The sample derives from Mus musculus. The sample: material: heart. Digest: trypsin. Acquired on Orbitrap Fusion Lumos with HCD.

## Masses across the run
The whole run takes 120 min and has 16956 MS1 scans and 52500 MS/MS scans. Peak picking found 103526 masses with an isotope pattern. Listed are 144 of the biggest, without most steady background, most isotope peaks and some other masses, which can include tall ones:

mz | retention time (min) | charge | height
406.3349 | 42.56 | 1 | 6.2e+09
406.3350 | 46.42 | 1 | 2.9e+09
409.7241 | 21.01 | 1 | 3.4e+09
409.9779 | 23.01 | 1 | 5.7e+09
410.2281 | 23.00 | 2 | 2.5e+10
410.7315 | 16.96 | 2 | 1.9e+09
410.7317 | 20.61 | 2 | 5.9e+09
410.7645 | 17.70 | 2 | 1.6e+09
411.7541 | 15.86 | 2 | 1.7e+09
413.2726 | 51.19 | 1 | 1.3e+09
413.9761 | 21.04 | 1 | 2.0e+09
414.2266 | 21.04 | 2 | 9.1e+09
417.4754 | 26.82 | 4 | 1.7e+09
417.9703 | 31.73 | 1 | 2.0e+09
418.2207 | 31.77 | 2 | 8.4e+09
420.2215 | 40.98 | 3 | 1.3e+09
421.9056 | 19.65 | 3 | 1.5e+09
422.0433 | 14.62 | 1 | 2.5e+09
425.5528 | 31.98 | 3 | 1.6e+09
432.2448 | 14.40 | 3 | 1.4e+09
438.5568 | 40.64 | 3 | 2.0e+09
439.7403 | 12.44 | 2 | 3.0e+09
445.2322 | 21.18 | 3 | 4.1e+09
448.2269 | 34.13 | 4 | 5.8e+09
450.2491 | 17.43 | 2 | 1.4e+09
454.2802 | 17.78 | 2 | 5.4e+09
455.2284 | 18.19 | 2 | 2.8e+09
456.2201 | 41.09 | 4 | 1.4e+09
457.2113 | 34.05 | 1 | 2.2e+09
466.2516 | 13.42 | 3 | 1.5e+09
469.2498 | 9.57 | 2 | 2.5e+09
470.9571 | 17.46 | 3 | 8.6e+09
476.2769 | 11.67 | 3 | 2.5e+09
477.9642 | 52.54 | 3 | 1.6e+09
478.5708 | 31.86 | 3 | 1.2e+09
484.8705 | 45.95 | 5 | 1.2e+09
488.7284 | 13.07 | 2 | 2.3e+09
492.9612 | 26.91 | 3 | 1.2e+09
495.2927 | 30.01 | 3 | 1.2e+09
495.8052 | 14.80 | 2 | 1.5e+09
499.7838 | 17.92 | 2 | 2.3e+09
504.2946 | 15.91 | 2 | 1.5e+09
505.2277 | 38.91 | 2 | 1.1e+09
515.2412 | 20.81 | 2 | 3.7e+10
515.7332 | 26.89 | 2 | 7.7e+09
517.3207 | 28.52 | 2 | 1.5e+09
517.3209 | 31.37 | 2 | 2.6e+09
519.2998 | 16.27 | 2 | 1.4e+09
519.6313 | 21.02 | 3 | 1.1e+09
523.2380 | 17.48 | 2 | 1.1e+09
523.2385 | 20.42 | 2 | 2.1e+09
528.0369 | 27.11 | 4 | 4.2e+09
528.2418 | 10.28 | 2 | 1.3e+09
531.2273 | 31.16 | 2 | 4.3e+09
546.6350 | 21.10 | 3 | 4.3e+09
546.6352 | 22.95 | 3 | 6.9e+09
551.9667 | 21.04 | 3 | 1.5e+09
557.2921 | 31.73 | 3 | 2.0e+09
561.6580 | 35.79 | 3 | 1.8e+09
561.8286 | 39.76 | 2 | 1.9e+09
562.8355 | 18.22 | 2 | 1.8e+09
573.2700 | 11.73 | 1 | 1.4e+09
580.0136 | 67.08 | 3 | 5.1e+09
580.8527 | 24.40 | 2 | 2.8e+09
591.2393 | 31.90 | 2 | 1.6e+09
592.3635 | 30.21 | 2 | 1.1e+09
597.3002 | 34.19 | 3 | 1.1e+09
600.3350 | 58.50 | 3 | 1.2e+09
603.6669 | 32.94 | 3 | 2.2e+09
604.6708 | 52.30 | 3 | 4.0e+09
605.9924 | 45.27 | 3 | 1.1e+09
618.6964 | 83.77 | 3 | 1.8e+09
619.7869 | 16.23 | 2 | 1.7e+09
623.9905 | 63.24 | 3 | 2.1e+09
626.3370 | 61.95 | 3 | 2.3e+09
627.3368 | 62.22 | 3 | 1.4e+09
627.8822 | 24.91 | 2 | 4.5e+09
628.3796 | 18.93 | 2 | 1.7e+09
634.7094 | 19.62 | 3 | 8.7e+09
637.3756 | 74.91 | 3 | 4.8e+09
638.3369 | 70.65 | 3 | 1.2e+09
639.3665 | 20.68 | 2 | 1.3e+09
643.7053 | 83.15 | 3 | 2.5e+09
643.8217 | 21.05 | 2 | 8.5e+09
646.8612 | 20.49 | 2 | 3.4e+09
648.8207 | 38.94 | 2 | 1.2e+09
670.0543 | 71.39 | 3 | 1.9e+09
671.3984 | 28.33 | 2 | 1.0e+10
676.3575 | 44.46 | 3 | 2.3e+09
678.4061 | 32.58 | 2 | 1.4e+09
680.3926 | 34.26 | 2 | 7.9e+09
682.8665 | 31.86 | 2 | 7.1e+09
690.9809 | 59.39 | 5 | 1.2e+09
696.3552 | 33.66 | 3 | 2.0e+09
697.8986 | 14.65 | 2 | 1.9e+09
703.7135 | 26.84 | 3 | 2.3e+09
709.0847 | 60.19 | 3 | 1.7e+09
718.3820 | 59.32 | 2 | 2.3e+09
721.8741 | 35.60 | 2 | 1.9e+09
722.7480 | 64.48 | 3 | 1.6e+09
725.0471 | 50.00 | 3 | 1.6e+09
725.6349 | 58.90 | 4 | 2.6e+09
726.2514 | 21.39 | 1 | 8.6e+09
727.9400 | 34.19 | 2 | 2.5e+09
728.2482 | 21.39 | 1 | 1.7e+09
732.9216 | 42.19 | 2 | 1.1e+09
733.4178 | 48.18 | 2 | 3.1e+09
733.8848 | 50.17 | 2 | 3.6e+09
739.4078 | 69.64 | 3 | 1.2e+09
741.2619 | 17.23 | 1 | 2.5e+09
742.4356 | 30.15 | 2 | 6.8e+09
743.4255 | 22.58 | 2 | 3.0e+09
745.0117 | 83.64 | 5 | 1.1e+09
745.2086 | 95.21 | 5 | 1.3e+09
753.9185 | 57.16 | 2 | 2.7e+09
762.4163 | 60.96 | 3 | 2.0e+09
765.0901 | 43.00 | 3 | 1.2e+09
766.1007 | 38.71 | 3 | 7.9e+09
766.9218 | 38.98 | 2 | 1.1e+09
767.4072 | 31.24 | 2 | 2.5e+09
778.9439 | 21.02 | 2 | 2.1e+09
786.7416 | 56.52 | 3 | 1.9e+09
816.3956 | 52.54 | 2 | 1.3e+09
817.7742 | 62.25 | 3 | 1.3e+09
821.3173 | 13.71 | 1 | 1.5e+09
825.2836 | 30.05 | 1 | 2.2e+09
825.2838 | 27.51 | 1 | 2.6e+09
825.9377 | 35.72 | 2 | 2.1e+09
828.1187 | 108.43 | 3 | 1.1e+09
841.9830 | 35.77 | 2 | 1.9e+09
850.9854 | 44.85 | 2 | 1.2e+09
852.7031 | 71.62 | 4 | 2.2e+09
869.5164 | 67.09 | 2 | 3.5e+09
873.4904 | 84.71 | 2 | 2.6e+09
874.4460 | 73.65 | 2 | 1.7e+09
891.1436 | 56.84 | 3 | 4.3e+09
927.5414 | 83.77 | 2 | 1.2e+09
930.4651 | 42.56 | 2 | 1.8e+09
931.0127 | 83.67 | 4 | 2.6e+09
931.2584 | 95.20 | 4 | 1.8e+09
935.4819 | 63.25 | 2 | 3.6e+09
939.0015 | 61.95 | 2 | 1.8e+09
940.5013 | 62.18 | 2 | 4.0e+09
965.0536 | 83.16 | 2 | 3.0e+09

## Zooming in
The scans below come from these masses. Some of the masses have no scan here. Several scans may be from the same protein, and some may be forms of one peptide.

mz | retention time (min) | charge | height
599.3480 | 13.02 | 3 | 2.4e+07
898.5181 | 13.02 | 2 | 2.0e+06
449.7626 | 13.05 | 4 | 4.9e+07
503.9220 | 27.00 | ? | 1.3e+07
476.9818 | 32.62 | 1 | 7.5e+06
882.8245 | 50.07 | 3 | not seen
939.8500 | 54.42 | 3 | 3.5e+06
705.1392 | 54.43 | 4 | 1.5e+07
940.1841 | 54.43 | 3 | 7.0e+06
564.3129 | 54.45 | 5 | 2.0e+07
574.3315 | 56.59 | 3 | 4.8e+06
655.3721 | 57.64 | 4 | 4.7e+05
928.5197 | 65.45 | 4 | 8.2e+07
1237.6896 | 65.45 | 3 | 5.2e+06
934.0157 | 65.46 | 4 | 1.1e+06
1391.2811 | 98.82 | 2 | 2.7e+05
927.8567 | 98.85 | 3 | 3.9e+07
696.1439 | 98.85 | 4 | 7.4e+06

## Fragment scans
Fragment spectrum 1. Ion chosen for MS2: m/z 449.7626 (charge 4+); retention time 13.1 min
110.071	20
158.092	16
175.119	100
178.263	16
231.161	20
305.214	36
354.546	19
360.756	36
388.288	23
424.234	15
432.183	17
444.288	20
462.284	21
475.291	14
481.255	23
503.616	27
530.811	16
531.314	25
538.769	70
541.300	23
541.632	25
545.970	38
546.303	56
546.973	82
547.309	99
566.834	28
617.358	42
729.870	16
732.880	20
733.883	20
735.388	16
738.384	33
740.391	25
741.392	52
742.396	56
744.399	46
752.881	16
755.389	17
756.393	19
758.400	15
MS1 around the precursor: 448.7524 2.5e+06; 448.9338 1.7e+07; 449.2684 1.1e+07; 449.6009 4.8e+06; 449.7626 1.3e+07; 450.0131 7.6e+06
Plausible peptides:
1) (+304.21)-RQEENDK(+304.21)LR: confident, 99%
Peak identities: 175.119 is y1 +R; 360.756 is y3++ +K(+304.21)L; 475.291 is y5++ +ND; 231.161 is b1++ +(+304.21)-R; 424.234 is b4++ +QEE; 481.255 is b5++ +N; 538.769 is b6++ +D; 503.616 is b7+++ +K(+304.21); 158.092 is y1-NH3; 530.811 is y6-H2O++; 305.214 is tag ion

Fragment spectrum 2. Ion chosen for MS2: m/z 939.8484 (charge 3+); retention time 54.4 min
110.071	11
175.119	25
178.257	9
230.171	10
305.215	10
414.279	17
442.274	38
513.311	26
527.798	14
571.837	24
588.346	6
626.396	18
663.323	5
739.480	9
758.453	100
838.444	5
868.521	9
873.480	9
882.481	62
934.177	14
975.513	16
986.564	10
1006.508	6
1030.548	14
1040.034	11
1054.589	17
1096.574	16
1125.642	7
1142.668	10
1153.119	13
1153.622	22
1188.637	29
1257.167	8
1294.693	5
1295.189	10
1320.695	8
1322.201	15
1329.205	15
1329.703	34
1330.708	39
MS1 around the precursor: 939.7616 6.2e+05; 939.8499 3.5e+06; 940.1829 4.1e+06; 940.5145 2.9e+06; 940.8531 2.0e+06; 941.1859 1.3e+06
Plausible peptides:
1) (+304.21)-HALLEADVAAHQDRIDGITIQAR: confident, 99%
Peak identities: 175.119 is y1 +R; 588.346 is y5; 758.453 is y7 +GI; 873.480 is y8 +D; 986.564 is y9 +I; 1142.668 is y10 +R; 571.837 is y10++; 882.481 is y16++; 975.513 is y18++ +AD; 1040.034 is y19++ +E; 1096.574 is y20++ +L; 1153.119 is y21++ +L; 1188.637 is y22++ +A; 442.274 is b1 +(+304.21)-H; 513.311 is b2 +A; 626.396 is b3 +L; 739.480 is b4 +L; 868.521 is b5 +E; 1054.589 is b7 +AD; 527.798 is b7++; 838.444 is b13++; 1030.548 is b16++ +RID; 1125.642 is y10-NH3; 414.279 is a1; 934.177 is precursor-NH3+++; 110.071 is imm H; 305.215 is tag ion; 1153.622 is y21++ iso1

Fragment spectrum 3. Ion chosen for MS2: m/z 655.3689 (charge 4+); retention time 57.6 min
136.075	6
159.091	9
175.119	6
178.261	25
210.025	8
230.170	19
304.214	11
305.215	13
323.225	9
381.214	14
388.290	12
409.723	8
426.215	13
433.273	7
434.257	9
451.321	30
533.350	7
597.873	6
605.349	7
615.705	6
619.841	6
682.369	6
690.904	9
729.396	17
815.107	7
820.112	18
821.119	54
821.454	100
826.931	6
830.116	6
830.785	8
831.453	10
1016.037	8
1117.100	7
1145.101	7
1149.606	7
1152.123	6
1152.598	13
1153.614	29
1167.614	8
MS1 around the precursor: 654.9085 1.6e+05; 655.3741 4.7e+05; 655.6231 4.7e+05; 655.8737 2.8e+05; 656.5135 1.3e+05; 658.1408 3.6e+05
Plausible peptides:
1) (+304.21)-QTK(+304.21)VEGELEEMERK(+304.21): probable, 90%
Peak identities: 451.321 is y1 +K(+304.21); 304.214 is y2++ +R; 434.257 is y4++ +ME; 619.841 is y7++ +LEE; 826.931 is y11++; 433.273 is b1 +(+304.21)-Q; 533.350 is b4++ +TK(+304.21)V; 597.873 is b5++ +E; 690.904 is b7++ +GE; 305.215 is tag ion

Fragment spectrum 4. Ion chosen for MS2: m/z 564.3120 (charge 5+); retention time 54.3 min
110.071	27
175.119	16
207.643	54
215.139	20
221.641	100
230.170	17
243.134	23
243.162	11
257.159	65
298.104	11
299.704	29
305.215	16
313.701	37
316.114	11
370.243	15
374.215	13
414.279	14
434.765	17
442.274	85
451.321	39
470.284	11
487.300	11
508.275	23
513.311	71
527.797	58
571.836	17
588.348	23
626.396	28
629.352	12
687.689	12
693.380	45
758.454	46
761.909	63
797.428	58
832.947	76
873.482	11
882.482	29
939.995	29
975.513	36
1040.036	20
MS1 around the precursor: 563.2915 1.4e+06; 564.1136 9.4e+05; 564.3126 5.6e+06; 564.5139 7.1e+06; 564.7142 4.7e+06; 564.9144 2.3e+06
Same neutral mass as scan 2, at another charge and at about the same time. Recurring here: scan 2's y1, y5, y7, y8, y10++, y16++, y18++ and y19++.
Plausible peptides:
1) (+304.21)-HALLEADVAAHQDRIDGITIQAR: confident, 99%
Peak identities: 175.119 is y1 +R; 374.215 is y3 +QA; 487.300 is y4 +I; 588.348 is y5 +T; 758.454 is y7 +GI; 873.482 is y8 +D; 571.836 is y10++ +RI; 629.352 is y11++ +D; 693.380 is y12++ +Q; 761.909 is y13++ +H; 508.275 is y13+++; 797.428 is y14++ +A; 832.947 is y15++ +A; 882.482 is y16++ +V; 939.995 is y17++ +D; 975.513 is y18++ +A; 1040.036 is y19++ +E; 442.274 is b1 +(+304.21)-H; 221.641 is b1++; 513.311 is b2 +A; 257.159 is b2++; 626.396 is b3 +L; 313.701 is b3++; 370.243 is b4++ +L; 434.765 is b5++ +E; 470.284 is b6++ +A; 527.797 is b7++ +D; 414.279 is a1; 215.139 is internal-IT; 243.134 is internal-LE; 298.104 is internal-EAD-H2O; 316.114 is internal-EAD; 110.071 is imm H; 305.215 is tag ion

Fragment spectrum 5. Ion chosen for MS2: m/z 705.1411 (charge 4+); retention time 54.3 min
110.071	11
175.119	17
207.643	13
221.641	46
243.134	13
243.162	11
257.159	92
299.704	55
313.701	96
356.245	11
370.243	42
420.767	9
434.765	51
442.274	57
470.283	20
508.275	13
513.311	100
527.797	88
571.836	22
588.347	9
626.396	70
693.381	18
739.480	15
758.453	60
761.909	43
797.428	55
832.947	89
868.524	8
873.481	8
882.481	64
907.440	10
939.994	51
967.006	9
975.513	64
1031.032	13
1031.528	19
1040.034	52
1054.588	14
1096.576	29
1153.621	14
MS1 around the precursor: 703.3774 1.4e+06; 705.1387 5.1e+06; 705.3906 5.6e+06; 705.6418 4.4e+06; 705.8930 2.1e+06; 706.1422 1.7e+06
Same neutral mass as scan 4, at another charge and at about the same time. Shared peaks include scan 4's y13++, y13+++, y14++, y15++, y16++, y17++, y18++ and y19++.
Plausible peptides:
1) (+304.21)-HALLEADVAAHQDRIDGITIQAR: confident, 99%
Peak identities: 175.119 is y1 +R; 588.347 is y5; 758.453 is y7 +GI; 873.481 is y8 +D; 571.836 is y10++ +RI; 693.381 is y12++ +QD; 761.909 is y13++ +H; 508.275 is y13+++; 797.428 is y14++ +A; 832.947 is y15++ +A; 882.481 is y16++ +V; 939.994 is y17++ +D; 975.513 is y18++ +A; 1040.034 is y19++ +E; 1096.576 is y20++ +L; 442.274 is b1 +(+304.21)-H; 221.641 is b1++; 513.311 is b2 +A; 257.159 is b2++; 626.396 is b3 +L; 313.701 is b3++; 739.480 is b4 +L; 370.243 is b4++; 868.524 is b5 +E; 434.765 is b5++; 470.283 is b6++ +A; 1054.588 is b7 +D; 527.797 is b7++; 967.006 is y18-NH3++; 1031.032 is y19-H2O++; 1031.528 is y19-NH3++; 243.134 is internal-LE; 110.071 is imm H

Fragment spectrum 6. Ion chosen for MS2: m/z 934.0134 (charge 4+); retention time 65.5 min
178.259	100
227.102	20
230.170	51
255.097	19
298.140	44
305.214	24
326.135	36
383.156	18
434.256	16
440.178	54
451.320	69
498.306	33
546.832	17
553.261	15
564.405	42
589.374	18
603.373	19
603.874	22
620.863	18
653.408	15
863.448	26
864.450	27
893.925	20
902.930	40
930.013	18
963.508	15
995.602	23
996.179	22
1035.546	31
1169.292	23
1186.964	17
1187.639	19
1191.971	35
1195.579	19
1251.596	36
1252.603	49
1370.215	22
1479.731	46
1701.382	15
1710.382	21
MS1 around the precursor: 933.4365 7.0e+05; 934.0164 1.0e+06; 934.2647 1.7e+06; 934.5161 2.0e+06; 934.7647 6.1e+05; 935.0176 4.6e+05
Plausible peptides:
1) (+304.21)-EK(+304.21)EPIVGSTDYGK(+304.21)DEDSAEALLK(+304.21) plus a sodium ion in place of a proton (+21.982 Da), site not determined: possible, 40%
Peak identities: 451.320 is y1 +K(+304.21); 564.405 is y2 +L; 434.256 is b1 +(+304.21)-E; 995.602 is b3 +K(+304.21)E; 498.306 is b3++; 546.832 is b4++ +P; 603.373 is b5++ +I; 305.214 is tag ion; 603.874 is b5++ iso1

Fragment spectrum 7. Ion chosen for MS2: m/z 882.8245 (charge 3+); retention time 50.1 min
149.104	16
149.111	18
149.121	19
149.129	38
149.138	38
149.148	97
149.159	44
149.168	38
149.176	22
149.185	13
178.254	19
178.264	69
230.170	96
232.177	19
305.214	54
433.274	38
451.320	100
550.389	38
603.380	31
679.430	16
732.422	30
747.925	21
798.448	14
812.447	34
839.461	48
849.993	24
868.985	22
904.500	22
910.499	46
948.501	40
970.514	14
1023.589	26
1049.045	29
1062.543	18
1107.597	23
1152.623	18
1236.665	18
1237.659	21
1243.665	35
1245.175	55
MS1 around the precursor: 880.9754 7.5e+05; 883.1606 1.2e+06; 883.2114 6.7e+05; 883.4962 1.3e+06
Plausible peptides:
1) (+304.21)-QGLETDNK(+304.21)ELAC(+57.02)EVK(+304.21): confident, 99%
Peak identities: 451.320 is y1 +K(+304.21); 550.389 is y2 +V; 679.430 is y3 +E; 839.461 is y4 +C(+57.02); 910.499 is y5 +A; 1023.589 is y6 +L; 1152.623 is y7 +E; 849.993 is y9++ +NK(+304.21); 1107.597 is y14++; 433.274 is b1 +(+304.21)-Q; 603.380 is b3 +GL; 732.422 is b4 +E; 948.501 is b6 +TD; 1062.543 is b7 +N; 747.925 is b8++ +K(+304.21); 812.447 is b9++ +E; 868.985 is b10++ +L; 904.500 is b11++ +A; 1049.045 is b13++ +C(+57.02)E; 305.214 is tag ion

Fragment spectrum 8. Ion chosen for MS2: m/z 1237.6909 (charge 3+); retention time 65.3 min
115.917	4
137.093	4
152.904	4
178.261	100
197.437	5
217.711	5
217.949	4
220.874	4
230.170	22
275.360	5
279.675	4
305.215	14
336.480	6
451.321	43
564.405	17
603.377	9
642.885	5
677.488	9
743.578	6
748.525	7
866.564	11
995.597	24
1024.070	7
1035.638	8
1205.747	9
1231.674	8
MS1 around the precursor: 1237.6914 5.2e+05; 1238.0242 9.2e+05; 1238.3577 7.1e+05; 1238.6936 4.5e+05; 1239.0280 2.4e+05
Plausible peptides:
1) (+304.21)-EK(+304.21)EPIVGSTDYGK(+304.21)DEDSAEALLK(+304.21): probable, 90%
Peak identities: 451.321 is y1 +K(+304.21); 564.405 is y2 +L; 677.488 is y3 +L; 748.525 is y4 +A; 1035.638 is y7 +SAE; 1024.070 is y13++; 866.564 is b2 +(+304.21)-EK(+304.21); 995.597 is b3 +E; 1205.747 is b5 +PI; 603.377 is b5++; 1231.674 is precursor-H2O+++; 305.215 is tag ion

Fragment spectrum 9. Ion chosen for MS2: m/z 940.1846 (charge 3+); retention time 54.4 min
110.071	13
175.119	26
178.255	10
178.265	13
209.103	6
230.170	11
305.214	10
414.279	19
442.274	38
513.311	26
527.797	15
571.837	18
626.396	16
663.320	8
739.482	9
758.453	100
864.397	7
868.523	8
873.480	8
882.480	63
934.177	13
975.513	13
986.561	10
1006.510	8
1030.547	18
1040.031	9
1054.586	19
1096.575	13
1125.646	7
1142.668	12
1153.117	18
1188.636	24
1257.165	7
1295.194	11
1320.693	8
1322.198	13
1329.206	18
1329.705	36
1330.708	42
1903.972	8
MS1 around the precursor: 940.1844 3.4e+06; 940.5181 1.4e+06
Plausible peptides:
1) (+304.21)-HALLEADVAAHQDRIDGITIQAR via the M+1 peak: confident, 99%
Peak identities: 175.119 is y1 +R; 758.453 is y7; 873.480 is y8 +D; 986.561 is y9 +I; 1142.668 is y10 +R; 571.837 is y10++; 882.480 is y16++; 975.513 is y18++ +AD; 1040.031 is y19++ +E; 1096.575 is y20++ +L; 1153.117 is y21++ +L; 1188.636 is y22++ +A; 442.274 is b1 +(+304.21)-H; 513.311 is b2 +A; 626.396 is b3 +L; 739.482 is b4 +L; 868.523 is b5 +E; 1054.586 is b7 +AD; 527.797 is b7++; 1030.547 is b16++; 1125.646 is y10-NH3; 414.279 is a1; 934.177 is precursor-NH3+++; 209.103 is internal-AH; 110.071 is imm H; 305.214 is tag ion

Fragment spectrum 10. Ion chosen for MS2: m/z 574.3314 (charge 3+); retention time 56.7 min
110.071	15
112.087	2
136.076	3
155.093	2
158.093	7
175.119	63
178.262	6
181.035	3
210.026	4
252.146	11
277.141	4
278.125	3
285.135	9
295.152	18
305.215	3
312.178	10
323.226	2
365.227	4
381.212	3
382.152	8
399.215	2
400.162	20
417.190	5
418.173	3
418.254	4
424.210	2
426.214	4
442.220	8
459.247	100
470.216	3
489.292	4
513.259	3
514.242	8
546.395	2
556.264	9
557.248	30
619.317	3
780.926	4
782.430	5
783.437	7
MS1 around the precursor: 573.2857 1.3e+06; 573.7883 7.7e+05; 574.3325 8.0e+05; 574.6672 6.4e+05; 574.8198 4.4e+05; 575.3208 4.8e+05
Plausible peptides:
1) (+304.21)-RWTQLLANSATR: possible, 60%
Peak identities: 175.119 is y1 +R; 619.317 is y6; 158.093 is y1-NH3; 112.087 is imm R-NH3; 305.215 is tag ion

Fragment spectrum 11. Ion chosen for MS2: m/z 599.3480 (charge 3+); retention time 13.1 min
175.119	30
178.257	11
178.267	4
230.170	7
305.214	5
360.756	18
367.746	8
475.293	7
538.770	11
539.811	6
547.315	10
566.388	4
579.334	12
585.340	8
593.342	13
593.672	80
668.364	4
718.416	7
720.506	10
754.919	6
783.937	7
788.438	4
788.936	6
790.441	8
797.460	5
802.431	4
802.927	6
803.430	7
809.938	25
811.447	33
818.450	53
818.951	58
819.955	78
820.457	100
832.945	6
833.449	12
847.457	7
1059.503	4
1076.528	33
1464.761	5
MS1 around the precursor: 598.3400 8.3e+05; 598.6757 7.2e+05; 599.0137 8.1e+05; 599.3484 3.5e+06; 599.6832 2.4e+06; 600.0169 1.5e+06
The same neutral mass as scan 1, in a different charge state and at about the same time. The peaks in common include that scan's b6++, y1, y3++ and y5++.
Plausible peptides:
1) (+304.21)-RQEENDK(+304.21)LR: confident, 99%
Peak identities: 175.119 is y1 +R; 720.506 is y3 +K(+304.21)L; 360.756 is y3++; 475.293 is y5++ +ND; 539.811 is y6++ +E; 668.364 is y8++ +QE; 718.416 is b3 +(+304.21)-RQE; 847.457 is b4 +E; 1076.528 is b6 +ND; 538.770 is b6++; 754.919 is b7++ +K(+304.21); 1059.503 is b6-NH3; 593.342 is precursor-H2O+++; 593.672 is precursor-NH3+++; 305.214 is tag ion

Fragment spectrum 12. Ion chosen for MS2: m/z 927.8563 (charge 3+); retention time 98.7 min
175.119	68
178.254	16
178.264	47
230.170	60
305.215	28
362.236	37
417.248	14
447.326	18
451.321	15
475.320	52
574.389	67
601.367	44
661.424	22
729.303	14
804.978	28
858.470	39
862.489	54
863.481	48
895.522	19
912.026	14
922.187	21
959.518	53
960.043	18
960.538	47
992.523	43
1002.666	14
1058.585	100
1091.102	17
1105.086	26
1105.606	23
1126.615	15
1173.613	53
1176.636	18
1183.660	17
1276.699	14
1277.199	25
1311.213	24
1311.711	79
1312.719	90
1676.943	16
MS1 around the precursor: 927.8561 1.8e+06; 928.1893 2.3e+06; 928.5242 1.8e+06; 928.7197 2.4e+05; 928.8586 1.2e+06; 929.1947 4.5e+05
Plausible peptides:
1) (+304.21)-GLVSSDELAK(+304.21)DVTGAEALLER: confident, 99%
Peak identities: 175.119 is y1 +R; 417.248 is y3 +LE; 601.367 is y5 +AL; 858.470 is y8 +GAE; 959.518 is y9 +T; 1058.585 is y10 +V; 1173.613 is y11 +D; 1676.943 is y13 +AK(+304.21); 895.522 is y14++ +L; 960.043 is y15++ +E; 362.236 is b1 +(+304.21)-G; 475.320 is b2 +L; 574.389 is b3 +V; 661.424 is b4 +S; 863.481 is b6 +SD; 992.523 is b7 +E; 1105.606 is b8 +L; 1176.636 is b9 +A; 804.978 is b10++ +K(+304.21); 862.489 is b11++ +D; 912.026 is b12++ +V; 1091.102 is b16++; 1126.615 is b17++ +A; 447.326 is a2; 922.187 is precursor-NH3+++; 305.215 is tag ion

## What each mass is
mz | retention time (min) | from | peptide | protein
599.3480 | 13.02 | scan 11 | (+304.21)-RQEENDK(+304.21)LR | Sptan1
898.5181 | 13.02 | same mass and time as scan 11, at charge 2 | (+304.21)-RQEENDK(+304.21)LR | Sptan1
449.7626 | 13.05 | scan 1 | (+304.21)-RQEENDK(+304.21)LR | Sptan1
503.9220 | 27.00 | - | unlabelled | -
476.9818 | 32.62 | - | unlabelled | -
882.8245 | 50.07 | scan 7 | (+304.21)-QGLETDNK(+304.21)ELAC(+57.02)EVK(+304.21) | Myh10
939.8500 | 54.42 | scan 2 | (+304.21)-HALLEADVAAHQDRIDGITIQAR | Sptan1
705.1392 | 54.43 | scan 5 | (+304.21)-HALLEADVAAHQDRIDGITIQAR | Sptan1
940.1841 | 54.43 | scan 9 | (+304.21)-HALLEADVAAHQDRIDGITIQAR via the M+1 peak | Sptan1
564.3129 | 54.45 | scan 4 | (+304.21)-HALLEADVAAHQDRIDGITIQAR | Sptan1
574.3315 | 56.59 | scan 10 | (+304.21)-RWTQLLANSATR (uncertain) | Sptan1, if the peptide is right
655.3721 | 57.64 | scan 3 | (+304.21)-QTK(+304.21)VEGELEEMERK(+304.21) | Myh10
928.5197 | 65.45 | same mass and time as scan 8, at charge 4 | (+304.21)-EK(+304.21)EPIVGSTDYGK(+304.21)DEDSAEALLK(+304.21) | Sptan1
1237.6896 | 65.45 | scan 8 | (+304.21)-EK(+304.21)EPIVGSTDYGK(+304.21)DEDSAEALLK(+304.21) | Sptan1
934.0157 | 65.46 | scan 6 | (+304.21)-EK(+304.21)EPIVGSTDYGK(+304.21)DEDSAEALLK(+304.21) with a sodium ion in place of a proton (+21.982 Da); the site is not settled (only a guess) | Sptan1, if the peptide is right
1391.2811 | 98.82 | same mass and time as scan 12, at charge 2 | (+304.21)-GLVSSDELAK(+304.21)DVTGAEALLER | Sptan1
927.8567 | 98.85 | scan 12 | (+304.21)-GLVSSDELAK(+304.21)DVTGAEALLER | Sptan1
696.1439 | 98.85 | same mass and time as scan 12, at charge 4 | (+304.21)-GLVSSDELAK(+304.21)DVTGAEALLER | Sptan1

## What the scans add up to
- Scans 1, 2, 4, 5, 8, 9, 11 and 12: 4 peptides of Spectrin alpha chain, non-erythrocytic 1 (Sptan1, P16546). These scans cover residues 720-742, 908-930, 1360-1380 and 2199-2207 of its 2472 residues. Scans 6 and 10 may belong here too.
- Scans 3 and 7: 2 peptides of Myosin-10 (Myh10, Q61879). These scans cover residues 868-881 and 1227-1241 of its 1976 residues.